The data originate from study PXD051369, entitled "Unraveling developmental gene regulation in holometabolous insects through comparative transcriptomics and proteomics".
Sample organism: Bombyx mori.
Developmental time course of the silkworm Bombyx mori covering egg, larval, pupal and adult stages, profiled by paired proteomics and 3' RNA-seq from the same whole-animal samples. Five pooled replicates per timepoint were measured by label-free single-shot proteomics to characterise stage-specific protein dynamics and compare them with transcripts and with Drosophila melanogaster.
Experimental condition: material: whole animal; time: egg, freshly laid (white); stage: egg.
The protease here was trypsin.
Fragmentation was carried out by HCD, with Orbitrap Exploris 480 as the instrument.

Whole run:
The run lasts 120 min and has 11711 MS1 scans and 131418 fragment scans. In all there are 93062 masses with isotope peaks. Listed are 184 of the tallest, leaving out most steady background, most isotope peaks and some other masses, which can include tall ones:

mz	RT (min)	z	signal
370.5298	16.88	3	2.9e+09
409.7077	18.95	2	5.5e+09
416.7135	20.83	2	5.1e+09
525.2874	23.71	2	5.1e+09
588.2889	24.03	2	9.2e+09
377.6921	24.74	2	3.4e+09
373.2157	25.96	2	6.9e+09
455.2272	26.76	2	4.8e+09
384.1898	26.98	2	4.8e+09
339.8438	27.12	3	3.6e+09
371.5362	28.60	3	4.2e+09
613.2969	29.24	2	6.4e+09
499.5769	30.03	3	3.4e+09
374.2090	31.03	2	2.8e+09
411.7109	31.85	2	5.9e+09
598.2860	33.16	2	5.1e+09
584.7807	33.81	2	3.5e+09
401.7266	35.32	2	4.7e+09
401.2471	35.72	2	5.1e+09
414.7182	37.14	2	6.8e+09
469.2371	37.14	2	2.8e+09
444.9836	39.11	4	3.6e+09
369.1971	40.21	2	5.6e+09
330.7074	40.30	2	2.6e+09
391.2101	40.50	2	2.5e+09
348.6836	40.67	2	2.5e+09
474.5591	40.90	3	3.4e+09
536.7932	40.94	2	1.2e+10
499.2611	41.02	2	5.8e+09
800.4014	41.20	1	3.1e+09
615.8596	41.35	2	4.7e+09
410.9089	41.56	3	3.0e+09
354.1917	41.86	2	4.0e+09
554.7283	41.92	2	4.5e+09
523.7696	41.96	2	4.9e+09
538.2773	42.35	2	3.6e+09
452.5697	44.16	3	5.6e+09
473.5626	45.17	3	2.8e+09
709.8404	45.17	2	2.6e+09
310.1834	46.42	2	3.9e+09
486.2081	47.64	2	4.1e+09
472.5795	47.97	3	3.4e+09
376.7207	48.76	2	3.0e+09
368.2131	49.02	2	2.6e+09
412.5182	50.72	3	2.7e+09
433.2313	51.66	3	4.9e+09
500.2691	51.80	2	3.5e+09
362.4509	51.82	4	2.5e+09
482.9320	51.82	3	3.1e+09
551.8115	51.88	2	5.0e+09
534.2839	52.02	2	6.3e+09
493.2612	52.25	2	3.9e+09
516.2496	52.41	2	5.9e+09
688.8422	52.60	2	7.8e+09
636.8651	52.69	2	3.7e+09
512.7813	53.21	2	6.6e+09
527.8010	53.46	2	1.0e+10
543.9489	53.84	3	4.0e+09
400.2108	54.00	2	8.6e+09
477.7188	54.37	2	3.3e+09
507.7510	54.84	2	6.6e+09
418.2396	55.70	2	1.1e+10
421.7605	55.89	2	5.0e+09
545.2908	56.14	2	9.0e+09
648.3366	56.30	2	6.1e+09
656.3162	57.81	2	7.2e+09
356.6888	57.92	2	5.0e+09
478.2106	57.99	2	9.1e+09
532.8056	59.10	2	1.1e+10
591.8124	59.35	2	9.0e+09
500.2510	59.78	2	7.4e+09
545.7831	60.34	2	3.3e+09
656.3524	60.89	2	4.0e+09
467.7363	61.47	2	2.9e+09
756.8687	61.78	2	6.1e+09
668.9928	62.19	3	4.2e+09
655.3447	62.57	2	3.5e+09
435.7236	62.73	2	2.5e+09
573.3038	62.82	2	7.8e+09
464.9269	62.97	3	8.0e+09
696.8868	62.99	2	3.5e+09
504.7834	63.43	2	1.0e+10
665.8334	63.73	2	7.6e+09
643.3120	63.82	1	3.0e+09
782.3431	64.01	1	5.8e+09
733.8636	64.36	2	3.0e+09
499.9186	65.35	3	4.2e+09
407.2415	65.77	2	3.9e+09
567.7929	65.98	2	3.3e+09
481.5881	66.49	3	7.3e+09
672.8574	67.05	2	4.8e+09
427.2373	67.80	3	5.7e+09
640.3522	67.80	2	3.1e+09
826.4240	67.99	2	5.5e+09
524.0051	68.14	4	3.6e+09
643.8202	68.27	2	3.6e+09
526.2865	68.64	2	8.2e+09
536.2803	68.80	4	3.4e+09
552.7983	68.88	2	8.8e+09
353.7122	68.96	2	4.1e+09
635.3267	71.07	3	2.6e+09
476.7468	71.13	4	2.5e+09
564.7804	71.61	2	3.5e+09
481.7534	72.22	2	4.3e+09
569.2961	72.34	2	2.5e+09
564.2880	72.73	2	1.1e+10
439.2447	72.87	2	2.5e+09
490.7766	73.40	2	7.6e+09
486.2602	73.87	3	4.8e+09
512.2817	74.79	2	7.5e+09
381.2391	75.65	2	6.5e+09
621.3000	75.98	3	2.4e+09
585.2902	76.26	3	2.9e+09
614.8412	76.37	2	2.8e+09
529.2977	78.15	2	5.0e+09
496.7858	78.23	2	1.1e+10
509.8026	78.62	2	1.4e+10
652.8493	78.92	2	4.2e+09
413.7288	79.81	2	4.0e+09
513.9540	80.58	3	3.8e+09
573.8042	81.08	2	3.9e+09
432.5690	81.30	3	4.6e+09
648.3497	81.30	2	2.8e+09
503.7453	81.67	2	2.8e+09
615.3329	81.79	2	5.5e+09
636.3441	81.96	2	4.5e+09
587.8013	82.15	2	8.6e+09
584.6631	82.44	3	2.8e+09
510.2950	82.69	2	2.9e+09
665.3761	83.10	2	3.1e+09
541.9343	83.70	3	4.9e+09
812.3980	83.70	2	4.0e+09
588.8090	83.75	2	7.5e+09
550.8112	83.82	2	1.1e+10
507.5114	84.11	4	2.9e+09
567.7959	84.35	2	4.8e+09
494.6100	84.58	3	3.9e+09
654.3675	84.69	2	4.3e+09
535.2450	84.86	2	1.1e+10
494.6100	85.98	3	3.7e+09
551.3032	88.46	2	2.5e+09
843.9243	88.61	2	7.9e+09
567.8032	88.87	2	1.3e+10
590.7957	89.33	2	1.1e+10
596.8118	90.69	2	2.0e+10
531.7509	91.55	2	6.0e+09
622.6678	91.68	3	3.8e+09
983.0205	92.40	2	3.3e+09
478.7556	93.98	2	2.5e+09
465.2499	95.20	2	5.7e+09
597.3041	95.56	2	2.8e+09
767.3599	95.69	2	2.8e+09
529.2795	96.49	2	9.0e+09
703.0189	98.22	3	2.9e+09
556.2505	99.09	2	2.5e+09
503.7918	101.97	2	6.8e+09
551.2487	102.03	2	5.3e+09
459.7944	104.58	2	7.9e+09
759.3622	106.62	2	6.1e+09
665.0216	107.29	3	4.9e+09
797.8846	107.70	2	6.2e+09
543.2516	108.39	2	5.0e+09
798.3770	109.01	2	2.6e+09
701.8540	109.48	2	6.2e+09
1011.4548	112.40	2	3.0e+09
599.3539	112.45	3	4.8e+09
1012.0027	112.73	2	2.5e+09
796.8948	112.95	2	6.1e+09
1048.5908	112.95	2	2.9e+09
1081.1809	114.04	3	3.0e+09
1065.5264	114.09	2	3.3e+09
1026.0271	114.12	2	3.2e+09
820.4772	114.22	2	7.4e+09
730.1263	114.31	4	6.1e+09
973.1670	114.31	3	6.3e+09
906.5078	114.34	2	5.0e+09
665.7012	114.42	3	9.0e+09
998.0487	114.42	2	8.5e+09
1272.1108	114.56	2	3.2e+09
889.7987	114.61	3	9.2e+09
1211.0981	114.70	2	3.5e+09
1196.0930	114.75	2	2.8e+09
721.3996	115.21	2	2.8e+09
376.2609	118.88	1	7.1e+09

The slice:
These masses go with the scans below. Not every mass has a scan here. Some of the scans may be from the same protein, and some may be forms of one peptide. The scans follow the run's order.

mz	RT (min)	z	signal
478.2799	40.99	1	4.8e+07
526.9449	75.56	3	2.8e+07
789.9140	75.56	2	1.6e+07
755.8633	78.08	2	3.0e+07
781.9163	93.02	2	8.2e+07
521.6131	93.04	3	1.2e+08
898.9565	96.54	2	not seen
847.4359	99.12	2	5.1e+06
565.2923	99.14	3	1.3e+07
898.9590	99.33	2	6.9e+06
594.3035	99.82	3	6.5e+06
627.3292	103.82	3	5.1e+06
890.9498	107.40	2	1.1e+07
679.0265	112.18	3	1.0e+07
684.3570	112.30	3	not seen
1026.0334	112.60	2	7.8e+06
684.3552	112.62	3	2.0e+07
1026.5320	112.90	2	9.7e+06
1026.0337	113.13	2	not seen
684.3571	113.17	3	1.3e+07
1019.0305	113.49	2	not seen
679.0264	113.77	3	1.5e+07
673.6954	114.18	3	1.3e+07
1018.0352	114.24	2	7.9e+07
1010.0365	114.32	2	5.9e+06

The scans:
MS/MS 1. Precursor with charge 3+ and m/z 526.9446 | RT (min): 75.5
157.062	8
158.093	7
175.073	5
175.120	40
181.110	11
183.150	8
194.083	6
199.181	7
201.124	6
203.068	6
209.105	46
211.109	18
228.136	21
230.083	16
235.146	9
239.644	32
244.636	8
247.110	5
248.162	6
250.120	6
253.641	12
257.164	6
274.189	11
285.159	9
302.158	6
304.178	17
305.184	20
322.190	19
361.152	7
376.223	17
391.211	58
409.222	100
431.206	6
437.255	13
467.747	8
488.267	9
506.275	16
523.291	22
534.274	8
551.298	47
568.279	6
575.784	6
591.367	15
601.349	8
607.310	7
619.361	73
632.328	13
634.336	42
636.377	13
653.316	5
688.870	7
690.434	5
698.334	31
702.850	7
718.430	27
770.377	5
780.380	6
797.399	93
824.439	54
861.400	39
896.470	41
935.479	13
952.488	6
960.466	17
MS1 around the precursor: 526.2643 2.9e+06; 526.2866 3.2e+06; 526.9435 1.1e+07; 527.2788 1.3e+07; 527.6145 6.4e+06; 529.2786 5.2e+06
Fragment assignments: 158.093 [y1-NH3] | 175.120 [y1] | 181.110 [a2] | 201.124 [internal LS] | 209.105 [b2] | 244.636 [b5-H2O++] | 253.641 [b5++] | 257.164 [y2-NH3] | 274.189 [y2] | 304.178 [b3-H2O] | 322.190 [b3] | 376.223 [internal IVY] | 391.211 [b4-H2O] | 409.222 [b4] | 431.206 [y6++] | 437.255 [y3] | 488.267 [b5-H2O] | 506.275 [b5] | 534.274 [y4-NH3] | 551.298 [y4] | 591.367 [a6] | 601.349 [b6-H2O] | 619.361 [b6] | 634.336 [y5-CH4SO] | 690.434 [a7] | 698.334 [y5] | 718.430 [b7] | 797.399 [y6-CH4SO] | 861.400 [y6] | 896.470 [y7-CH4SO] | 960.466 [y7]
ID: HALSPIVYM[Oxidation]NYVR (confident)

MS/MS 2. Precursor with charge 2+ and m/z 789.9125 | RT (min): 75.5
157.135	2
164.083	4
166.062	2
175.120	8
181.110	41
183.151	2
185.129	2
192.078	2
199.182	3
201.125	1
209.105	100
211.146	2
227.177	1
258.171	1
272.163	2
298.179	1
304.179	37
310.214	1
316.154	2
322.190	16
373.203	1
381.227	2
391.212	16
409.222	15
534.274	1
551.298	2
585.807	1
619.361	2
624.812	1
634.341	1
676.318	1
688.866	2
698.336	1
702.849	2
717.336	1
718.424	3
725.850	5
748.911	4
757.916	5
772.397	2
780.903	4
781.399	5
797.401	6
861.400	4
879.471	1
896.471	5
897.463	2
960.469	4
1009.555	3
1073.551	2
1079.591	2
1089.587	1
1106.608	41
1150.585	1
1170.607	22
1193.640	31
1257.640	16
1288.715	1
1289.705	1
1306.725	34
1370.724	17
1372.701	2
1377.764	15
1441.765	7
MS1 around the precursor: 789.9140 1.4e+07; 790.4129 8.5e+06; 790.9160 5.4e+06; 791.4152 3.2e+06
Same neutral mass as scan 1, in a different charge state and at about the same time. Shared peaks include that scan's b4, b6, b7, y1, y4, y5, y6 and y7.
Fragment assignments: 157.135 [internal AL-CO] | 175.120 [y1] | 181.110 [a2] | 183.151 [internal PI-CO] | 185.129 [internal AL] | 201.125 [internal LS] | 209.105 [b2] | 211.146 [internal PI] | 272.163 [internal ALS] | 298.179 [internal LSP] | 304.179 [b3-H2O] | 310.214 [internal PIV] | 322.190 [b3] | 381.227 [a4] | 391.212 [b4-H2O] | 409.222 [b4] | 534.274 [y4-NH3] | 551.298 [y4] | 585.807 [y9++] | 619.361 [b6] | 698.336 [y5] | 718.424 [b7] | 757.916 [prec-CH4SO++] | 780.903 [prec-H2O++] | 781.399 [prec-NH3++] | 797.401 [y6-CH4SO] | 861.400 [y6] | 896.471 [y7-CH4SO] | 960.469 [y7] | 1009.555 [y8-CH4SO] | 1073.551 [y8] | 1106.608 [y9-CH4SO] | 1170.607 [y9] | 1193.640 [y10-CH4SO] | 1257.640 [y10] | 1306.725 [y11-CH4SO] | 1370.724 [y11] | 1377.764 [y12-CH4SO] | 1441.765 [y12]
ID: HALSPIVYM[Oxidation]NYVR (confident)

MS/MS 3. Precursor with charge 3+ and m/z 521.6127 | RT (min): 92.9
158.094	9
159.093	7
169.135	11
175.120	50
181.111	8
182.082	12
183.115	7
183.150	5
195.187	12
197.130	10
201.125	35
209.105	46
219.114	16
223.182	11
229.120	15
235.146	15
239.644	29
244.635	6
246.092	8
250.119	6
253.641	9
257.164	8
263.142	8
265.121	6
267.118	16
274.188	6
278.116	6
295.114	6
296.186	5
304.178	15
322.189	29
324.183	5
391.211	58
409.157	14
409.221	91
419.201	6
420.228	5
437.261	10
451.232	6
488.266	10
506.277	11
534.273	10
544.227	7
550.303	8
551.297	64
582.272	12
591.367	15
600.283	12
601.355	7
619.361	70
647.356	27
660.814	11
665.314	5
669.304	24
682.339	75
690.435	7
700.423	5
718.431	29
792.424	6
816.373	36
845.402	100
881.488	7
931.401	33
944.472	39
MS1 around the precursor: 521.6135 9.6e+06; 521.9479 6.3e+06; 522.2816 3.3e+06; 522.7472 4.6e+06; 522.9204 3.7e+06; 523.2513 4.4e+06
Against scan 2, the neutral mass is about 15.99 Da lighter. Recurring here: that scan's b2, b3, b4, b6, b7, y1 and y4. Moved by the same mass: that scan's y5 to 682.339, y6 to 845.402, y7 to 944.472.
Fragment assignments: 158.094 [y1-NH3] | 175.120 [y1] | 181.111 [a2] | 183.115 [internal LS-H2O] | 201.125 [internal LS] | 209.105 [b2] | 235.146 [internal VY-CO] | 244.635 [b5-H2O++] | 246.092 [internal MN] | 250.119 [internal NY-CO] | 253.641 [b5++] | 257.164 [y2-NH3] | 263.142 [internal VY] | 267.118 [internal YM-CO] | 274.188 [y2] | 278.116 [internal NY] | 295.114 [internal YM] | 304.178 [b3-H2O] | 322.189 [b3] | 391.211 [b4-H2O] | 409.157 [internal YMN] | 409.221 [b4] | 420.228 [y3-NH3] | 488.266 [b5-H2O] | 506.277 [b5] | 534.273 [y4-NH3] | 551.297 [y4] | 591.367 [a6] | 601.355 [b6-H2O] | 619.361 [b6] | 665.314 [y5-NH3] | 682.339 [y5] | 690.435 [a7] | 700.423 [b7-H2O] | 718.431 [b7] | 845.402 [y6] | 881.488 [b8] | 944.472 [y7]
ID: HALSPIVYMNYVR (confident)

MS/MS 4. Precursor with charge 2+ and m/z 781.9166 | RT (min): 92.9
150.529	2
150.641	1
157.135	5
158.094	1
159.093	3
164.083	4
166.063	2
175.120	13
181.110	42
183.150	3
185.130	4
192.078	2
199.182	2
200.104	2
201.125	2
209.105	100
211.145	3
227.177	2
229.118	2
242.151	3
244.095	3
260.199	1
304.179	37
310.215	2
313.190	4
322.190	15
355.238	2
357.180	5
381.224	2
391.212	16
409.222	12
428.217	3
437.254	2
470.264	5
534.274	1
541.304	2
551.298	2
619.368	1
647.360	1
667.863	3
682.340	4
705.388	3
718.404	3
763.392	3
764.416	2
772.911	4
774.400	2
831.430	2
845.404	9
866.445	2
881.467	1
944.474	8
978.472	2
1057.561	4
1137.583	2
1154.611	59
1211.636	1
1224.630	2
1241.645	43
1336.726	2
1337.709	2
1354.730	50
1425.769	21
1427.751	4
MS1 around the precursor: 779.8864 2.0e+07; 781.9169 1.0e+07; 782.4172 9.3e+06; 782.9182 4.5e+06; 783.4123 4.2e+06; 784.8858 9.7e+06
The same neutral mass as scan 3, in a different charge state and at about the same time. The peaks in common include scan 3's b3, b4, b6, y1, y4, y5, y6 and y7.
Fragment assignments: 157.135 [internal AL-CO] | 158.094 [y1-NH3] | 175.120 [y1] | 181.110 [a2] | 183.150 [internal PI-CO] | 185.130 [internal AL] | 201.125 [internal LS] | 209.105 [b2] | 211.145 [internal PI] | 304.179 [b3-H2O] | 310.215 [internal PIV] | 322.190 [b3] | 381.224 [a4] | 391.212 [b4-H2O] | 409.222 [b4] | 437.254 [y3] | 534.274 [y4-NH3] | 551.298 [y4] | 619.368 [b6] | 682.340 [y5] | 772.911 [prec-H2O++] | 845.404 [y6] | 944.474 [y7] | 1057.561 [y8] | 1137.583 [y9-NH3] | 1154.611 [y9] | 1241.645 [y10] | 1336.726 [y11-H2O] | 1337.709 [y11-NH3] | 1354.730 [y11] | 1425.769 [y12]
ID: HALSPIVYMNYVR (confident)

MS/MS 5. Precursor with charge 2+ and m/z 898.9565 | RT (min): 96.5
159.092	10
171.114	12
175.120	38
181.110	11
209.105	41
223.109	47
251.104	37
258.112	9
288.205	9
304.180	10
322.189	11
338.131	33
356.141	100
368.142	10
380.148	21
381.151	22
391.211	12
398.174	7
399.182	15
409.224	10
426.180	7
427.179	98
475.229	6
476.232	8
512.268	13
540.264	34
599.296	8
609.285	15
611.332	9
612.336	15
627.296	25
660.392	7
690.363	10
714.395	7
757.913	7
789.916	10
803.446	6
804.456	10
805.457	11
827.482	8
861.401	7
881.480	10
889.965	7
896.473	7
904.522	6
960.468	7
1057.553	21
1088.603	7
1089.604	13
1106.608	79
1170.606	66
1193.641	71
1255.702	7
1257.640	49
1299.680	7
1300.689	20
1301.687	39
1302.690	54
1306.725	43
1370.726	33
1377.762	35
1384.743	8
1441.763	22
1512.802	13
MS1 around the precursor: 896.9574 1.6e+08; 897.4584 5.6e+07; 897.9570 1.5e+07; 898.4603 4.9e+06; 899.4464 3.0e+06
Compared with scan 1, the neutral mass is about 218.09 Da heavier. The peaks in common include scan 1's y1, y6 and y7. Moved by the same mass: scan 1's b3 to 540.264 (b5 here), b4 to 627.296 (b6 here).
Fragment assignments: 175.120 [y1] | 322.189 [internal HAL] | 338.131 [b3-H2O] | 356.141 [b3] | 399.182 [a4] | 409.224 [internal HALS] | 427.179 [b4] | 512.268 [a5] | 540.264 [b5] | 609.285 [b6-H2O] | 627.296 [b6] | 757.913 [y13-CH4SO++] | 789.916 [y13++] | 861.401 [y6] | 896.473 [y7-CH4SO] | 960.468 [y7] | 1106.608 [y9-CH4SO] | 1170.606 [y9] | 1193.641 [y10-CH4SO] | 1257.640 [y10] | 1306.725 [y11-CH4SO] | 1370.726 [y11] | 1377.762 [y12-CH4SO] | 1441.763 [y12]
ID: SMHALSPIVYM[Oxidation]NYVR (probable)

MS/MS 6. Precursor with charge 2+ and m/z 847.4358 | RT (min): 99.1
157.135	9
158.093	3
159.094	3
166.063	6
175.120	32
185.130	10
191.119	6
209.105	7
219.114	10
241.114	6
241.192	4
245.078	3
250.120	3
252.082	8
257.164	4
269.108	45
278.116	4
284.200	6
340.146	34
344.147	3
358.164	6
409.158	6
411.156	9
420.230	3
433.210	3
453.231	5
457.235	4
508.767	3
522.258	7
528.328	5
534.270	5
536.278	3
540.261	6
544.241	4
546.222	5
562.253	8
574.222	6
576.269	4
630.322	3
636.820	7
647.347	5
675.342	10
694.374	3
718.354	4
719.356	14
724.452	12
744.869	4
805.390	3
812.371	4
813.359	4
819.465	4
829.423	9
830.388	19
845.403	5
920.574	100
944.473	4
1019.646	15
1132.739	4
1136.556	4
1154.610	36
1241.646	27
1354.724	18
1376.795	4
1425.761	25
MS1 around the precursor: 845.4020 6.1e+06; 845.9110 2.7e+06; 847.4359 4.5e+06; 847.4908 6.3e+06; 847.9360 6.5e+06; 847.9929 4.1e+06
Relative to scan 4, the neutral mass is about 131.04 Da heavier. Recurring here: scan 4's y1, y6, y7, y9, y10, y11 and y12. Shifted by that mass: that scan's b2 to 340.146 (b3 here), b3 to 453.231 (b4 here), b4 to 540.261 (b5 here).
Fragment assignments: 157.135 [internal AL-CO] | 158.093 [y1-NH3] | 175.120 [y1] | 185.130 [internal AL] | 209.105 [internal HA] | 241.114 [a2] | 250.120 [internal NY-CO] | 257.164 [y2-NH3] | 269.108 [b2] | 278.116 [internal NY] | 340.146 [b3] | 409.158 [internal YMN] | 420.230 [y3-NH3] | 453.231 [b4] | 522.258 [b5-H2O] | 534.270 [y4-NH3] | 540.261 [b5] | 845.403 [y6] | 944.473 [y7] | 1154.610 [y9] | 1241.646 [y10] | 1354.724 [y11] | 1425.761 [y12]
ID: MHALSPIVYMNYVR (confident)

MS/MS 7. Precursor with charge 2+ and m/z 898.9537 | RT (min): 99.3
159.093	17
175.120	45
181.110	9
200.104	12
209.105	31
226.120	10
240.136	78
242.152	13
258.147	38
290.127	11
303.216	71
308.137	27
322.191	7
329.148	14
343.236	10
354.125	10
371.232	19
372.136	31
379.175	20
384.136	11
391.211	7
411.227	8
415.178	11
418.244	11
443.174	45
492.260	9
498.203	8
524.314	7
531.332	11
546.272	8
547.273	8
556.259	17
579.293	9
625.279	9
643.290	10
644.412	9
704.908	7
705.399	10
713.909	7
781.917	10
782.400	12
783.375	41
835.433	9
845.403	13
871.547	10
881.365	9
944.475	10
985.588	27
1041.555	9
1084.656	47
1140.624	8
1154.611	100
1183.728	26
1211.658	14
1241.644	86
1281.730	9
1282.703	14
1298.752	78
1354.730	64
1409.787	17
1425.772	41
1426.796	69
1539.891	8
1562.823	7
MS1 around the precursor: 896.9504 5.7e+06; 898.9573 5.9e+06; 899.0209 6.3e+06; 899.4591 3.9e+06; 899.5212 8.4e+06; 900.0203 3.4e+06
Against scan 6, this peptide measures about 103.04 Da heavier. Recurring here: that scan's y1, y6, y7, y9, y10, y11 and y12. Moved by the same mass: scan 6's b2 to 372.136 (b3 here), b3 to 443.174 (b4 here), b4 to 556.259 (b5 here), b5 to 643.290 (b6 here).
Fragment assignments: 175.120 [y1] | 308.137 [b3-CH4SO] | 322.191 [internal HAL] | 354.125 [b3-H2O] | 372.136 [b3] | 379.175 [b4-CH4SO] | 415.178 [a4] | 443.174 [b4] | 492.260 [b5-CH4SO] | 556.259 [b5] | 579.293 [b6-CH4SO] | 625.279 [b6-H2O] | 643.290 [b6] | 781.917 [y13++] | 845.403 [y6] | 944.475 [y7] | 1154.611 [y9] | 1241.644 [y10] | 1354.730 [y11] | 1425.772 [y12] | 1562.823 [y13]
ID: SM[Oxidation]HALSPIVYMNYVR (confident)

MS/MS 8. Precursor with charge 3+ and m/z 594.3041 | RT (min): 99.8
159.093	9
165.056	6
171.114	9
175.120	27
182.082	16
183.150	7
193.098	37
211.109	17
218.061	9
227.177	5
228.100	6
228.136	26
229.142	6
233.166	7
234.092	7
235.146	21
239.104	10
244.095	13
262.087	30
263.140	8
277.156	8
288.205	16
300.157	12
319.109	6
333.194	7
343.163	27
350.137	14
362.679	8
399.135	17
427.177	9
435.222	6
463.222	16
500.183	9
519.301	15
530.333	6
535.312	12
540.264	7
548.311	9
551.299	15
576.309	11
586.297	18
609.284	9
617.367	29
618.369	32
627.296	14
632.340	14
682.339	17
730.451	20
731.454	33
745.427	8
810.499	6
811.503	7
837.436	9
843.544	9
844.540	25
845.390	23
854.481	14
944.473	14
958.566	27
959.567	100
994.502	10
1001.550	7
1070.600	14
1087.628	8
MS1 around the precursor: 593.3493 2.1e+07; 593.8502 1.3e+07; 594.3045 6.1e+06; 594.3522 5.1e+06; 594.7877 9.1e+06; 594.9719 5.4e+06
Compared with scan 7, the neutral mass is about 16.00 Da lighter. The peaks in common include scan 7's y1 and y7. Shifted by that mass: that scan's b4 to 427.177, b5 to 540.264, b6 to 627.296.
Fragment assignments: 175.120 [y1] | 362.679 [b7++] | 427.177 [b4] | 540.264 [b5] | 551.299 [y4] | 609.284 [b6-H2O] | 627.296 [b6] | 682.339 [y5] | 837.436 [b8] | 944.473 [y7]
ID: SMHALSPIVYMNYVR (confident)

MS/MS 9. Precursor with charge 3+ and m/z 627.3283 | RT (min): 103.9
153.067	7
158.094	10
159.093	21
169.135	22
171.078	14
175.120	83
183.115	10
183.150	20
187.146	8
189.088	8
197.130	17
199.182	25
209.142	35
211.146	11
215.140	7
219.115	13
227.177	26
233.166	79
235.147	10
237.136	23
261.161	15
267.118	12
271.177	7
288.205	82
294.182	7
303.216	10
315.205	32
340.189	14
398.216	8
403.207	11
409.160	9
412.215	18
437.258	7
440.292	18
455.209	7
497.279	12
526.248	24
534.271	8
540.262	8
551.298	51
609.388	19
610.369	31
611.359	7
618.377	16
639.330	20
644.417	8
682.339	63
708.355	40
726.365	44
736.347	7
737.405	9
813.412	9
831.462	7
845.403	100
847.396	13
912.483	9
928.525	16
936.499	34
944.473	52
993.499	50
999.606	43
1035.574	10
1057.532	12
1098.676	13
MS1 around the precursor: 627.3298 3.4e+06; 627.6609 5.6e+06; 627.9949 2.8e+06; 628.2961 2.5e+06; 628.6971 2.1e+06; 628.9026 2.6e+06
Against scan 8, this peptide measures about 99.07 Da heavier. Shared peaks include that scan's y1, y4, y5 and y7. Moved by the same mass, divided by the ion's charge: scan 8's b4 to 526.248 (b5 here), b5 to 639.330 (b6 here), b6 to 726.365 (b7 here), b7++ to 412.215 (b8++ here), b8 to 936.499 (b9 here).
Fragment assignments: 158.094 [y1-NH3] | 175.120 [y1] | 183.150 [internal PI-CO] | 211.146 [internal PI] | 403.207 [b8-H2O++] | 409.160 [internal YMN] | 412.215 [b8++] | 437.258 [y3] | 455.209 [b4] | 526.248 [b5] | 534.271 [y4-NH3] | 551.298 [y4] | 639.330 [b6] | 682.339 [y5] | 708.355 [b7-H2O] | 726.365 [b7] | 845.403 [y6] | 936.499 [b9] | 944.473 [y7] | 1035.574 [b10]
ID: VSMHALSPIVYMNYVR (confident)

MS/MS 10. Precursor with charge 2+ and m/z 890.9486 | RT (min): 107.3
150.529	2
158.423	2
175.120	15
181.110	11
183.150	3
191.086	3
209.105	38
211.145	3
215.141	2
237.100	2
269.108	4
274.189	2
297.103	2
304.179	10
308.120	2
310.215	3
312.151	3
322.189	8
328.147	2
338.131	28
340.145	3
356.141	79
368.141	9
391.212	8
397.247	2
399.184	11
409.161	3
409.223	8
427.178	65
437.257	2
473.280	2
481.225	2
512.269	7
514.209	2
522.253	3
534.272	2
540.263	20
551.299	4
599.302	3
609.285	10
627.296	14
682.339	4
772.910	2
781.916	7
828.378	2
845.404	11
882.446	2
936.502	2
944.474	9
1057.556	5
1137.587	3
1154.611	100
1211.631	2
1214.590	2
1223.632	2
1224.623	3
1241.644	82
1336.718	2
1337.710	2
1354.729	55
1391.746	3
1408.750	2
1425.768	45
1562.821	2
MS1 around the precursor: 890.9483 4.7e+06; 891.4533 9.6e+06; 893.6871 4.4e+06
The same neutral mass as scan 8, at another charge, but 7 min later. Shared peaks include that scan's b4, b5, b6, y1, y4, y5 and y7.
Fragment assignments: 175.120 [y1] | 181.110 [internal HA-CO] | 183.150 [internal PI-CO] | 191.086 [a2] | 209.105 [internal HA] | 211.145 [internal PI] | 269.108 [internal MH] | 274.189 [y2] | 310.215 [internal PIV] | 322.189 [internal HAL] | 328.147 [a3] | 338.131 [b3-H2O] | 340.145 [internal MHA] | 356.141 [b3] | 397.247 [internal SPIV] | 399.184 [a4] | 409.223 [internal HALS] | 427.178 [b4] | 437.257 [y3] | 473.280 [internal PIVY] | 512.269 [a5] | 522.253 [b5-H2O] | 534.272 [y4-NH3] | 540.263 [b5] | 551.299 [y4] | 599.302 [a6] | 609.285 [b6-H2O] | 627.296 [b6] | 682.339 [y5] | 772.910 [y13-H2O++] | 781.916 [y13++] | 828.378 [y6-NH3] | 845.404 [y6] | 882.446 [prec-NH3++] | 936.502 [b9] | 944.474 [y7] | 1057.556 [y8] | 1137.587 [y9-NH3] | 1154.611 [y9] | 1223.632 [y10-H2O] | 1224.623 [y10-NH3] | 1241.644 [y10] | 1336.718 [y11-H2O] | 1337.710 [y11-NH3] | 1354.729 [y11] | 1408.750 [y12-NH3] | 1425.768 [y12] | 1562.821 [y13]
ID: SMHALSPIVYMNYVR (confident)

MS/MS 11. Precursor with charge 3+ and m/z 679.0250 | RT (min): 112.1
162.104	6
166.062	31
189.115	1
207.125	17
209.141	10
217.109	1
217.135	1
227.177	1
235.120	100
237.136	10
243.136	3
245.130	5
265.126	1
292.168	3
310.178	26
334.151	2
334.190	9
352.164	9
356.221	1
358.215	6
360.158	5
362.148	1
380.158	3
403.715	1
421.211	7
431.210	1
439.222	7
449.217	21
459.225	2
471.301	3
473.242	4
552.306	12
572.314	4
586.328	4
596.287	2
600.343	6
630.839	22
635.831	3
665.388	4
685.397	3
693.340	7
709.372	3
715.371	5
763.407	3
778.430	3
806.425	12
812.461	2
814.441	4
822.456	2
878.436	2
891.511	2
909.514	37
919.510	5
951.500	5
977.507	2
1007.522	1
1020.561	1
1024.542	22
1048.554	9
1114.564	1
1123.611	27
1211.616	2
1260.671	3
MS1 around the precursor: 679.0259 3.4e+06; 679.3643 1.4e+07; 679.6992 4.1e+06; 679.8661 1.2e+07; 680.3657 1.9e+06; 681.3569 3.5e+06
Fragment assignments: no ion series assigned
ID: none found

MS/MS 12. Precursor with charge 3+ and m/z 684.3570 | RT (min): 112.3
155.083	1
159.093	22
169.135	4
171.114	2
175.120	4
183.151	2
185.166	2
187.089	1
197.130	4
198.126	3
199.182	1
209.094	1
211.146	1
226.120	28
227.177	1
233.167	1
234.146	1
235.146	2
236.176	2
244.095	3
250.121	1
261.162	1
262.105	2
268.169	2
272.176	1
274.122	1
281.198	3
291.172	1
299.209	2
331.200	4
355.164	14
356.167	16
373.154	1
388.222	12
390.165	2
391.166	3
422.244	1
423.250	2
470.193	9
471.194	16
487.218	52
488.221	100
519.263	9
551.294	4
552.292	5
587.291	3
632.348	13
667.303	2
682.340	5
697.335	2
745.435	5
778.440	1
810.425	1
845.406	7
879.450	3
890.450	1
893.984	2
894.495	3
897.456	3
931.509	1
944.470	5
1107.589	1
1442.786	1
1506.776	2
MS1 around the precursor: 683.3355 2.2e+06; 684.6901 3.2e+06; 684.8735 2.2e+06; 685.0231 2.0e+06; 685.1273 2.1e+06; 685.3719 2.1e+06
Fragment assignments: 175.120 [y1] | 227.177 [a2] | 551.294 [y4] | 682.340 [y5] | 697.335 [b6] | 810.425 [b7] | 845.406 [y6] | 879.450 [b8-H2O] | 890.450 [y15-NH3++] | 897.456 [b8] | 944.470 [y7] | 1107.589 [b10]
ID: [Acetyl]-IVSM[Oxidation]HALSPIVYMNYVR (unlikely); or [Acetyl]-IVSMH[Oxidation]ALSPIVYMNYVR (unlikely)

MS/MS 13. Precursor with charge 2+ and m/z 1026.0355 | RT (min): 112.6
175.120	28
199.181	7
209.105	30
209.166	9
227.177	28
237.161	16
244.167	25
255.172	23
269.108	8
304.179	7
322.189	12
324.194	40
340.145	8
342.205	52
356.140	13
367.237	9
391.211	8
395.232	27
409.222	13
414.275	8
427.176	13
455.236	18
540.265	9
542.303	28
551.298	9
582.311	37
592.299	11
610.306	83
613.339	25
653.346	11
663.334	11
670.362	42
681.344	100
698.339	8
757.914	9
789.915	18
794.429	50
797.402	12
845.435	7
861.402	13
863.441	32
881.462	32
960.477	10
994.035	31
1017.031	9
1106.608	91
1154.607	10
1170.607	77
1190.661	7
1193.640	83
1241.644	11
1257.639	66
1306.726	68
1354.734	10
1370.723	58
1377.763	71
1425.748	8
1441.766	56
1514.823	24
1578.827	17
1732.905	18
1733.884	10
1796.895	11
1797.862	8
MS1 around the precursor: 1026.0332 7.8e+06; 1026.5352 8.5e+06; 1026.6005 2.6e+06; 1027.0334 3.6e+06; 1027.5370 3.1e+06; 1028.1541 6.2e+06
Against scan 5, this peptide measures about 254.16 Da heavier. Recurring here: that scan's y1, y6, y7, y9, y10, y11, y12 and y13++. Moved by the same mass: that scan's b3 to 610.306 (b5 here), b4 to 681.344 (b6 here), b5 to 794.429 (b7 here), b6 to 881.462 (b8 here).
Fragment assignments: 175.120 [y1] | 209.105 [internal HA] | 227.177 [a2] | 237.161 [b2-H2O] | 255.172 [b2] | 269.108 [internal MH] | 322.189 [internal HAL] | 324.194 [b3-H2O] | 340.145 [internal MHA] | 342.205 [b3] | 356.140 [internal SMH] | 409.222 [internal HALS] | 427.176 [internal SMHA] | 455.236 [b4-H2O] | 551.298 [y4] | 582.311 [a5] | 592.299 [b5-H2O] | 610.306 [b5] | 653.346 [a6] | 663.334 [b6-H2O] | 681.344 [b6] | 698.339 [y5] | 757.914 [y13-CH4SO++] | 789.915 [y13++] | 794.429 [b7] | 797.402 [y6-CH4SO] | 861.402 [y6] | 881.462 [b8] | 960.477 [y7] | 994.035 [prec-CH4SO++] | 1017.031 [prec-H2O++] | 1106.608 [y9-CH4SO] | 1170.607 [y9] | 1190.661 [b11] | 1193.640 [y10-CH4SO] | 1257.639 [y10] | 1306.726 [y11-CH4SO] | 1370.723 [y11] | 1377.763 [y12-CH4SO] | 1441.766 [y12] | 1514.823 [y13-CH4SO] | 1578.827 [y13] | 1732.905 [y15-CH4SO] | 1796.895 [y15]
ID: [Acetyl]-IVSMHALSPIVYM[Oxidation]NYVR (probable)

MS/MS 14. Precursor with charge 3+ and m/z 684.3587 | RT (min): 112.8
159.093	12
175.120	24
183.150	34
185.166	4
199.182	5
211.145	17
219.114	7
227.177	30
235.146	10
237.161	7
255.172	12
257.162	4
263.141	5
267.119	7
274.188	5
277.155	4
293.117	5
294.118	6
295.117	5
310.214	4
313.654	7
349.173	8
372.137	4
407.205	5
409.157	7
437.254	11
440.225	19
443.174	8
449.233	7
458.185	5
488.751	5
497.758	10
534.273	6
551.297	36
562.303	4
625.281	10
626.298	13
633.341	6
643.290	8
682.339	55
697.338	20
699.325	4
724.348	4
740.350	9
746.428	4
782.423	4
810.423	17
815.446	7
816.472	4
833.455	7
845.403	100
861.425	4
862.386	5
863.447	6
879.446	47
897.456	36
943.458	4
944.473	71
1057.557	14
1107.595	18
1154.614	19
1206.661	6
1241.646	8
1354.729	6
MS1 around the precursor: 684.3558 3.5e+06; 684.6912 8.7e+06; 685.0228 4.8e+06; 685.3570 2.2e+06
Same neutral mass as scan 13, at another charge and at about the same time. A modification may sit on another residue here, which would move the fragments between the two sites. The peaks in common include that scan's b2, y1 and y4.
Fragment assignments: 175.120 [y1] | 183.150 [internal PI-CO] | 211.145 [internal PI] | 227.177 [a2] | 235.146 [internal VY-CO] | 237.161 [b2-H2O] | 255.172 [b2] | 257.162 [y2-NH3] | 263.141 [internal VY] | 274.188 [y2] | 310.214 [internal PIV] | 313.654 [b5++] | 349.173 [b6++] | 372.137 [internal SM[Oxidation]H] | 409.157 [internal YMN] | 437.254 [y3] | 440.225 [b8-H2O++] | 443.174 [internal SM[Oxidation]HA] | 449.233 [b8++] | 488.751 [b9-H2O++] | 497.758 [b9++] | 534.273 [y4-NH3] | 551.297 [y4] | 562.303 [b5-CH4SO] | 626.298 [b5] | 633.341 [b6-CH4SO] | 682.339 [y5] | 697.338 [b6] | 746.428 [b7-CH4SO] | 810.423 [b7] | 833.455 [b8-CH4SO] | 845.403 [y6] | 879.446 [b8-H2O] | 897.456 [b8] | 944.473 [y7] | 1057.557 [y8] | 1107.595 [b10] | 1154.614 [y9] | 1206.661 [b11] | 1241.646 [y10] | 1354.729 [y11]
ID: [Acetyl]-IVSM[Oxidation]HALSPIVYMNYVR (likely); or [Acetyl]-IVSMH[Oxidation]ALSPIVYMNYVR (unlikely)

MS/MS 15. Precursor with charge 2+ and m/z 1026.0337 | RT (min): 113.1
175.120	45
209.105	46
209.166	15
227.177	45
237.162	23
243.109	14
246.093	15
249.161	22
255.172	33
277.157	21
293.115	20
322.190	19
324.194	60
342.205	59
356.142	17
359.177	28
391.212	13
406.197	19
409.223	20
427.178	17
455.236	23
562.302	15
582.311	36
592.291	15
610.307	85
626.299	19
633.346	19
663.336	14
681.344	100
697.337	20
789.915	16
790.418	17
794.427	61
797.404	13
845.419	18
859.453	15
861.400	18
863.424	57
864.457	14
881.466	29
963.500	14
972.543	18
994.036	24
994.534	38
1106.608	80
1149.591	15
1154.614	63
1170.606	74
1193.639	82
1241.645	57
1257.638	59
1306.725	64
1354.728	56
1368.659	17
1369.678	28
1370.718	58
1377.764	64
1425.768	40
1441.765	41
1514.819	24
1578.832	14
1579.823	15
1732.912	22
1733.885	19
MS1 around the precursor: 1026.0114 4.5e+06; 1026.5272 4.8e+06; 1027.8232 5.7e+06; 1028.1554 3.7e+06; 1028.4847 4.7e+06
The same precursor as scan 13. Shared peaks include that scan's y1, y6, y9, y10, y11, y12, y13 and y13++.
Fragment assignments: 175.120 [y1] | 209.105 [internal HA] | 227.177 [a2] | 237.162 [b2-H2O] | 255.172 [b2] | 322.190 [internal HAL] | 324.194 [b3-H2O] | 342.205 [b3] | 356.142 [internal SMH] | 409.223 [internal HALS] | 427.178 [internal SMHA] | 455.236 [b4-H2O] | 582.311 [a5] | 592.291 [b5-H2O] | 610.307 [b5] | 663.336 [b6-H2O] | 681.344 [b6] | 789.915 [y13++] | 790.418 [y13++ isotope] | 794.427 [b7] | 797.404 [y6-CH4SO] | 861.400 [y6] | 881.466 [b8] | 994.036 [prec-CH4SO++] | 994.534 [prec-CH4SO++ isotope] | 1106.608 [y9-CH4SO] | 1170.606 [y9] | 1193.639 [y10-CH4SO] | 1257.638 [y10] | 1306.725 [y11-CH4SO] | 1370.718 [y11] | 1377.764 [y12-CH4SO] | 1441.765 [y12] | 1514.819 [y13-CH4SO] | 1578.832 [y13] | 1579.823 [y13 isotope]
ID: [Acetyl]-IVSMHALSPIVYM[Oxidation]NYVR (probable)

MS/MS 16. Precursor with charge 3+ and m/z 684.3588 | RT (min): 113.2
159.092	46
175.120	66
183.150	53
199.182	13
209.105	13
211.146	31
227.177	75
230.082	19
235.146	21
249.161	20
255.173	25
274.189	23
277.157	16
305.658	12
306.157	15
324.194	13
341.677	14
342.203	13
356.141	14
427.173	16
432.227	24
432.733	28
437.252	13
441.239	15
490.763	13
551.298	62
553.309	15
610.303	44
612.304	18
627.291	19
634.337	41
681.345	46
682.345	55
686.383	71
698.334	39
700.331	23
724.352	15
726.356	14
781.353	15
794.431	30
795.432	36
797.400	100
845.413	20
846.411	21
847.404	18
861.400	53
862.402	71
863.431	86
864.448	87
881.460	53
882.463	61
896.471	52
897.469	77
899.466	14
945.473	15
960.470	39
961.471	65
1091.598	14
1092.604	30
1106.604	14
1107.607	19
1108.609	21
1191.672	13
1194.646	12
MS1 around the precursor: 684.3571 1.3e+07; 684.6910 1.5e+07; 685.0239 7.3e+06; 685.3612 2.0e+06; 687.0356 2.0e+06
Same neutral mass as scan 15, at another charge and at about the same time. Recurring here: scan 15's b2, b3, b5, b6, b7, b8, y1 and y6.
Fragment assignments: 175.120 [y1] | 227.177 [a2] | 255.173 [b2] | 274.189 [y2] | 305.658 [b5++] | 324.194 [b3-H2O] | 342.203 [b3] | 356.141 [internal SMH] | 432.227 [b8-H2O++] | 437.252 [y3] | 441.239 [b8++] | 551.298 [y4] | 610.303 [b5] | 634.337 [y5-CH4SO] | 681.345 [b6] | 698.334 [y5] | 794.431 [b7] | 797.400 [y6-CH4SO] | 861.400 [y6] | 881.460 [b8] | 896.471 [y7-CH4SO] | 960.470 [y7] | 1091.598 [b10] | 1106.604 [y9-CH4SO] | 1107.607 [y9-CH4SO isotope] | 1108.609 [y9-CH4SO 2nd isotope]
ID: [Acetyl]-IVSMHALSPIVYM[Oxidation]NYVR (probable)

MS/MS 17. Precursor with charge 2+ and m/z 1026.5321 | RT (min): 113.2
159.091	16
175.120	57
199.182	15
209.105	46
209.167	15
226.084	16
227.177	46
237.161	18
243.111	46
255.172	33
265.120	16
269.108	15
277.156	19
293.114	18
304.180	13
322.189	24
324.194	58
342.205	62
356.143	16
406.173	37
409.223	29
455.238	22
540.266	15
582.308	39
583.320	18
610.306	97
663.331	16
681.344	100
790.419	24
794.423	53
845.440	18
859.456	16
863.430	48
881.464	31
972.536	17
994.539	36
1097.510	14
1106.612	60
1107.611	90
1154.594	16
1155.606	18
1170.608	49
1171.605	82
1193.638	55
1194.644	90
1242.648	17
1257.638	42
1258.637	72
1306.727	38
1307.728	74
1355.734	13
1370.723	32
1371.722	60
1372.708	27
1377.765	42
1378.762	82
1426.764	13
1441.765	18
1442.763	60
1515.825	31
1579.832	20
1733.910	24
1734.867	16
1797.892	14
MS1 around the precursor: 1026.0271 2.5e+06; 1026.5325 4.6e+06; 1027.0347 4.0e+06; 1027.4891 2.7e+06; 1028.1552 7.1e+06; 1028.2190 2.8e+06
Fragment assignments: 175.120 [y1] | 994.539 [prec-CH4SO++] | 1106.612 [y9-CH4SO] | 1170.608 [y9] | 1193.638 [y10-CH4SO] | 1257.638 [y10] | 1306.727 [y11-CH4SO] | 1370.723 [y11] | 1377.765 [y12-CH4SO] | 1441.765 [y12]
ID: [Carbamyl]-IVSMHALSPIVYM[Oxidation]NYVR (unlikely)

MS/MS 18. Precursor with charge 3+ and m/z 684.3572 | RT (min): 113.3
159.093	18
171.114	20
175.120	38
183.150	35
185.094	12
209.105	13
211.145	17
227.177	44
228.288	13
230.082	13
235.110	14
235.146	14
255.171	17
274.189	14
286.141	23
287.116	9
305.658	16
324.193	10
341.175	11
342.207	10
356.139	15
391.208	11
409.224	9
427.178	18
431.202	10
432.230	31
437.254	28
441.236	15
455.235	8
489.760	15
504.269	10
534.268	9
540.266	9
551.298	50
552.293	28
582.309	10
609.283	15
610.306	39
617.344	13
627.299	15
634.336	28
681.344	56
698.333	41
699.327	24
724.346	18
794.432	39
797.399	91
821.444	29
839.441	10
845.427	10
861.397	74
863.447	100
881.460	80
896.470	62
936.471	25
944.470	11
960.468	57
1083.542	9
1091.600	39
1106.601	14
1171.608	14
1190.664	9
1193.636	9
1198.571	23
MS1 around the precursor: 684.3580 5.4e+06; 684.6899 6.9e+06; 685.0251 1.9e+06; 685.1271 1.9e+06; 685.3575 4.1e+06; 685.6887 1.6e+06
Same neutral mass as scan 15, in a different charge state and at about the same time. Recurring here: scan 15's b2, b3, b5, b6, b7, b8, y1 and y6.
Fragment assignments: 175.120 [y1] | 183.150 [internal PI-CO] | 185.094 [internal SP] | 209.105 [internal HA] | 211.145 [internal PI] | 227.177 [a2] | 255.171 [b2] | 274.189 [y2] | 305.658 [b5++] | 324.193 [b3-H2O] | 341.175 [b6++] | 342.207 [b3] | 356.139 [internal SMH] | 409.224 [internal HALS] | 427.178 [internal SMHA] | 431.202 [y6++] | 432.230 [b8-H2O++] | 437.254 [y3] | 441.236 [b8++] | 455.235 [b4-H2O] | 489.760 [b9++] | 534.268 [y4-NH3] | 551.298 [y4] | 582.309 [a5] | 610.306 [b5] | 634.336 [y5-CH4SO] | 681.344 [b6] | 698.333 [y5] | 794.432 [b7] | 797.399 [y6-CH4SO] | 861.397 [y6] | 863.447 [b8-H2O] | 881.460 [b8] | 896.470 [y7-CH4SO] | 960.468 [y7] | 1091.600 [b10] | 1106.601 [y9-CH4SO] | 1190.664 [b11] | 1193.636 [y10-CH4SO]
ID: [Acetyl]-IVSMHALSPIVYM[Oxidation]NYVR (likely)

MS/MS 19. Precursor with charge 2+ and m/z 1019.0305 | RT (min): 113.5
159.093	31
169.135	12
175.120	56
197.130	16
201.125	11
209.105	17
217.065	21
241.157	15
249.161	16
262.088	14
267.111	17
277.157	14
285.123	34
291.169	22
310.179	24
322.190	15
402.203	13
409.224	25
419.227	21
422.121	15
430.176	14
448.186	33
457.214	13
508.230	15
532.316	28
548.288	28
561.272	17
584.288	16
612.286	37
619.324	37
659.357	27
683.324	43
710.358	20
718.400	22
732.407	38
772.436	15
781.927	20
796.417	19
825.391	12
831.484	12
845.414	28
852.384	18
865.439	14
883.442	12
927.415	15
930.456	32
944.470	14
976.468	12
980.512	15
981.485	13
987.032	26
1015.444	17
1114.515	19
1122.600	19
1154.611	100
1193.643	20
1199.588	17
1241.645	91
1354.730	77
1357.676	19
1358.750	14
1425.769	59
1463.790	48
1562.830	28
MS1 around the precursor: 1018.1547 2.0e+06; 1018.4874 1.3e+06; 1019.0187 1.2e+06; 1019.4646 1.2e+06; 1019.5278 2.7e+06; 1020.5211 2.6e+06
Compared with scan 7, the neutral mass is about 240.15 Da heavier. Recurring here: scan 7's y1, y7, y9, y10, y11, y12 and y13. Shifted by that mass: that scan's b3 to 612.286 (b5 here), b4 to 683.324 (b6 here), b6 to 883.442 (b8 here).
Fragment assignments: 175.120 [y1] | 201.125 [internal LS] | 209.105 [internal HA] | 241.157 [b2] | 310.179 [b3-H2O] | 322.190 [internal HAL] | 409.224 [internal HALS] | 457.214 [b4-H2O] | 508.230 [internal VYMN] | 548.288 [b5-CH4SO] | 584.288 [a5] | 612.286 [b5] | 619.324 [b6-CH4SO] | 683.324 [b6] | 732.407 [b7-CH4SO] | 865.439 [b8-H2O] | 883.442 [b8] | 944.470 [y7] | 987.032 [prec-CH4SO++] | 1154.611 [y9] | 1241.645 [y10] | 1354.730 [y11] | 1425.769 [y12] | 1562.830 [y13]
ID: [Formyl]-IVSM[Oxidation]HALSPIVYMNYVR (probable)

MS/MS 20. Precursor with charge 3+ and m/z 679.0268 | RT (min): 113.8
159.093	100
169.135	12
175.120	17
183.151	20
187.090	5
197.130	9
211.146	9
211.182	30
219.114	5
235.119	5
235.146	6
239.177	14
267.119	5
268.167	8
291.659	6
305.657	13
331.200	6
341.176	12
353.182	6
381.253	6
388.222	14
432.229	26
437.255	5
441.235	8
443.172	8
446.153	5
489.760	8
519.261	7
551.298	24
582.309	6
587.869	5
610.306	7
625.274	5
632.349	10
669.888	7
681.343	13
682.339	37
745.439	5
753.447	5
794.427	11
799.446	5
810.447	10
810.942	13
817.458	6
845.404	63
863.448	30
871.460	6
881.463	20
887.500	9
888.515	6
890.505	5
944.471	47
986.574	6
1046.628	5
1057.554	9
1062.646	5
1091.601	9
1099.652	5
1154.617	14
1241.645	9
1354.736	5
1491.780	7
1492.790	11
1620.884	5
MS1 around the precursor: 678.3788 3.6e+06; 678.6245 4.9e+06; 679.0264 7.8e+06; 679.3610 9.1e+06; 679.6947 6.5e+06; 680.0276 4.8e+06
Against scan 19, this peptide measures about 1.99 Da lighter. Shared peaks include that scan's y1, y7, y9, y10 and y11. Shifted by that mass: scan 19's b5 to 610.306, b6 to 681.343, b8 to 881.463.
Fragment assignments: 175.120 [y1] | 183.151 [internal PI-CO] | 211.146 [internal PI] | 211.182 [a2] | 239.177 [b2] | 305.657 [b5++] | 341.176 [b6++] | 432.229 [b8-H2O++] | 437.255 [y3] | 441.235 [b8++] | 443.172 [internal SM[Oxidation]HA] | 489.760 [b9++] | 551.298 [y4] | 582.309 [a5] | 610.306 [b5] | 681.343 [b6] | 682.339 [y5] | 794.427 [b7] | 817.458 [b8-CH4SO] | 845.404 [y6] | 863.448 [b8-H2O] | 881.463 [b8] | 944.471 [y7] | 1057.554 [y8] | 1091.601 [b10] | 1154.617 [y9] | 1241.645 [y10] | 1354.736 [y11]
ID: [Delta:H(2)C(2)]-IVSM[Oxidation]HALSPIVYMNYVR (likely); or [Delta:H(2)C(2)]-IVSMH[Oxidation]ALSPIVYMNYVR (unlikely)

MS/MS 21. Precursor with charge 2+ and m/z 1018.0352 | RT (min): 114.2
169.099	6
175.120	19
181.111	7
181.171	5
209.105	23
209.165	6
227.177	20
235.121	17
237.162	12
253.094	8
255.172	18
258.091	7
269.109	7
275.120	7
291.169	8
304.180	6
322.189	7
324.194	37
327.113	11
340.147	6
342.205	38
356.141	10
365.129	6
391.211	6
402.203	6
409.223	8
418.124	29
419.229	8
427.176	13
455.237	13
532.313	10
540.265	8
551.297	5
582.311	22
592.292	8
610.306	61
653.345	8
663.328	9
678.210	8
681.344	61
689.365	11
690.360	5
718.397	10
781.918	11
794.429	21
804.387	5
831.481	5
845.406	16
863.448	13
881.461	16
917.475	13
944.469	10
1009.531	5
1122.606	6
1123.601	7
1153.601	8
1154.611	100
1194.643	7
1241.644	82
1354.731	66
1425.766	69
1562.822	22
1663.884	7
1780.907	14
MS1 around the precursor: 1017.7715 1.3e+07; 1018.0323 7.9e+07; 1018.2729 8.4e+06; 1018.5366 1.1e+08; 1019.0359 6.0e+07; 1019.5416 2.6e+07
Compared with scan 15, this peptide measures about 16.00 Da lighter. Shared peaks include that scan's b2, b3, b5, b6, b7, b8 and y1. Shifted by that mass: that scan's y6 to 845.406, y9 to 1154.611, y10 to 1241.644, y11 to 1354.731, y12 to 1425.766.
Fragment assignments: 175.120 [y1] | 181.111 [internal HA-CO] | 209.105 [internal HA] | 227.177 [a2] | 237.162 [b2-H2O] | 255.172 [b2] | 269.109 [internal MH] | 322.189 [internal HAL] | 324.194 [b3-H2O] | 340.147 [internal MHA] | 342.205 [b3] | 356.141 [internal SMH] | 409.223 [internal HALS] | 427.176 [internal SMHA] | 455.237 [b4-H2O] | 551.297 [y4] | 582.311 [a5] | 592.292 [b5-H2O] | 610.306 [b5] | 653.345 [a6] | 663.328 [b6-H2O] | 681.344 [b6] | 781.918 [y13++] | 794.429 [b7] | 845.406 [y6] | 863.448 [b8-H2O] | 881.461 [b8] | 944.469 [y7] | 1009.531 [prec-NH3++] | 1154.611 [y9] | 1241.644 [y10] | 1354.731 [y11] | 1425.766 [y12] | 1562.822 [y13] | 1780.907 [y15]
ID: [Acetyl]-IVSMHALSPIVYMNYVR (probable)

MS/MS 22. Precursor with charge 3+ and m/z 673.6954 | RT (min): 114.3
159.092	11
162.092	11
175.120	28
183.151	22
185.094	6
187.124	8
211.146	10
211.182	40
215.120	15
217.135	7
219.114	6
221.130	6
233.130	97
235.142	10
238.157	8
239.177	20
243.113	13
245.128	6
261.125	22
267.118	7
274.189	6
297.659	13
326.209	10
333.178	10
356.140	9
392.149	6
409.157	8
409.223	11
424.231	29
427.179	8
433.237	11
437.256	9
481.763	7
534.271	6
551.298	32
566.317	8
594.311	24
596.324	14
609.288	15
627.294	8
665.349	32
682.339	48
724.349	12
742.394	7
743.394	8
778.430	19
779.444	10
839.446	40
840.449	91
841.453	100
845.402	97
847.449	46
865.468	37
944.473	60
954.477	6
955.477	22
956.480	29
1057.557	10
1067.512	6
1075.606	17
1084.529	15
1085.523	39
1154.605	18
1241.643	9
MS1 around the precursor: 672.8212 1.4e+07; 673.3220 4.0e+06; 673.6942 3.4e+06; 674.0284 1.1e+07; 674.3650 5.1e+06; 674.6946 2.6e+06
Against scan 21, this peptide measures about 15.99 Da lighter. The peaks in common include that scan's y1, y4, y6, y7, y9 and y10. Moved by the same mass: that scan's b2 to 239.177, b3 to 326.209, b5 to 594.311, b6 to 665.349, b7 to 778.430.
Fragment assignments: 175.120 [y1] | 183.151 [internal PI-CO] | 185.094 [internal SP] | 211.146 [internal PI] | 211.182 [a2] | 239.177 [b2] | 274.189 [y2] | 297.659 [b5++] | 326.209 [b3] | 333.178 [b6++] | 356.140 [internal SMH] | 409.157 [internal YMN] | 409.223 [internal HALS] | 424.231 [b8-H2O++] | 427.179 [internal SMHA] | 433.237 [b8++] | 437.256 [y3] | 481.763 [b9++] | 534.271 [y4-NH3] | 551.298 [y4] | 566.317 [a5] | 594.311 [b5] | 665.349 [b6] | 682.339 [y5] | 778.430 [b7] | 845.402 [y6] | 847.449 [b8-H2O] | 865.468 [b8] | 944.473 [y7] | 1057.557 [y8] | 1075.606 [b10] | 1154.605 [y9] | 1241.643 [y10]
ID: [Delta:H(2)C(2)]-IVSMHALSPIVYMNYVR (probable)

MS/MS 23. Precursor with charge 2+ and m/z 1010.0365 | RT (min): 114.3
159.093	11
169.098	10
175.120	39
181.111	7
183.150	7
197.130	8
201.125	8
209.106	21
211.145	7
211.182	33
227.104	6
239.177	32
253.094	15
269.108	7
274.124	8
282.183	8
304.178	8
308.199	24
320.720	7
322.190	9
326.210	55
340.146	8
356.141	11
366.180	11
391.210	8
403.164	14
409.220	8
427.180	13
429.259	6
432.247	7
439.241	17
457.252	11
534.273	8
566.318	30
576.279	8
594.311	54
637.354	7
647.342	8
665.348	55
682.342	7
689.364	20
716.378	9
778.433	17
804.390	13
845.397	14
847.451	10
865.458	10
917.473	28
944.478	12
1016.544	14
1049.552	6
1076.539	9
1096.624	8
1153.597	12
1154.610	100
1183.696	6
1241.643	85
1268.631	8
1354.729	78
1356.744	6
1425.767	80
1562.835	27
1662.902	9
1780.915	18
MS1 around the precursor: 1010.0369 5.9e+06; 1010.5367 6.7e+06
Same neutral mass as scan 22, at another charge and at about the same time. Shared peaks include that scan's b7, b8, y1, y5, y6, y7, y9 and y10.
Fragment assignments: 175.120 [y1] | 181.111 [internal HA-CO] | 183.150 [internal PI-CO] | 201.125 [internal LS] | 209.106 [internal HA] | 211.145 [internal PI] | 211.182 [a2] | 239.177 [b2] | 269.108 [internal MH] | 308.199 [b3-H2O] | 322.190 [internal HAL] | 326.210 [b3] | 340.146 [internal MHA] | 356.141 [internal SMH] | 409.220 [internal HALS] | 427.180 [internal SMHA] | 429.259 [a4] | 439.241 [b4-H2O] | 457.252 [b4] | 534.273 [y4-NH3] | 566.318 [a5] | 594.311 [b5] | 637.354 [a6] | 647.342 [b6-H2O] | 665.348 [b6] | 682.342 [y5] | 778.433 [b7] | 845.397 [y6] | 847.451 [b8-H2O] | 865.458 [b8] | 944.478 [y7] | 1154.610 [y9] | 1241.643 [y10] | 1354.729 [y11] | 1425.767 [y12] | 1562.835 [y13] | 1780.915 [y15]
ID: [Delta:H(2)C(2)]-IVSMHALSPIVYMNYVR (probable)

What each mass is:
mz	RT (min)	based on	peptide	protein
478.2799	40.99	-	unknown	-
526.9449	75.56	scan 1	HALSPIVYM[Oxidation]NYVR	Egg-specific protein (Q17219)
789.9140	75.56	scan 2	HALSPIVYM[Oxidation]NYVR	Egg-specific protein (Q17219)
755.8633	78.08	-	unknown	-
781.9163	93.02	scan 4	HALSPIVYMNYVR	Egg-specific protein (Q17219)
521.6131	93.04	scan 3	HALSPIVYMNYVR	Egg-specific protein (Q17219)
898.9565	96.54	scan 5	SMHALSPIVYM[Oxidation]NYVR	Egg-specific protein (Q17219)
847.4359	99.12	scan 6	MHALSPIVYMNYVR	Egg-specific protein (Q17219)
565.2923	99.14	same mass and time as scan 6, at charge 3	MHALSPIVYMNYVR	Egg-specific protein (Q17219)
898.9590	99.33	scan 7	SM[Oxidation]HALSPIVYMNYVR	Egg-specific protein (Q17219)
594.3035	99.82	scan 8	SMHALSPIVYMNYVR	Egg-specific protein (Q17219)
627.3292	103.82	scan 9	VSMHALSPIVYMNYVR	Egg-specific protein (Q17219)
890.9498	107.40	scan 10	SMHALSPIVYMNYVR	Egg-specific protein (Q17219)
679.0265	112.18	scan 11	unknown	-
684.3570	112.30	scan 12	[Acetyl]-IVSM[Oxidation]HALSPIVYMNYVR (only a guess)	Egg-specific protein (Q17219), if the peptide is right
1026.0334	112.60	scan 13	[Acetyl]-IVSMHALSPIVYM[Oxidation]NYVR	Egg-specific protein (Q17219)
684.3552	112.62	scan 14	[Acetyl]-IVSM[Oxidation]HALSPIVYMNYVR (uncertain)	Egg-specific protein (Q17219), if the peptide is right
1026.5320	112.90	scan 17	[Carbamyl]-IVSMHALSPIVYM[Oxidation]NYVR (only a guess)	Egg-specific protein (Q17219), if the peptide is right
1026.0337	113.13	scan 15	[Acetyl]-IVSMHALSPIVYM[Oxidation]NYVR	Egg-specific protein (Q17219)
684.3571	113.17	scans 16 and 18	[Acetyl]-IVSMHALSPIVYM[Oxidation]NYVR	Egg-specific protein (Q17219)
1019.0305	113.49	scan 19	[Formyl]-IVSM[Oxidation]HALSPIVYMNYVR	Egg-specific protein (Q17219)
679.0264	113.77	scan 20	[Delta:H(2)C(2)]-IVSM[Oxidation]HALSPIVYMNYVR (uncertain)	Egg-specific protein (Q17219), if the peptide is right
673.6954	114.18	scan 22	[Delta:H(2)C(2)]-IVSMHALSPIVYMNYVR	Egg-specific protein (Q17219)
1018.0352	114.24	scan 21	[Acetyl]-IVSMHALSPIVYMNYVR	Egg-specific protein (Q17219)
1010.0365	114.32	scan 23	[Delta:H(2)C(2)]-IVSMHALSPIVYMNYVR	Egg-specific protein (Q17219)

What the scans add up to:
- Scans 1, 2, 3, 4, 5, 6, 7, 8, 9, 10, 13, 15, 16, 19, 21, 22 and 23: 5 peptides of Egg-specific protein (693022, Q17219). These scans cover residues 348-364 of its 559 residues. Scans 12, 14, 17, 18 and 20 may belong here too.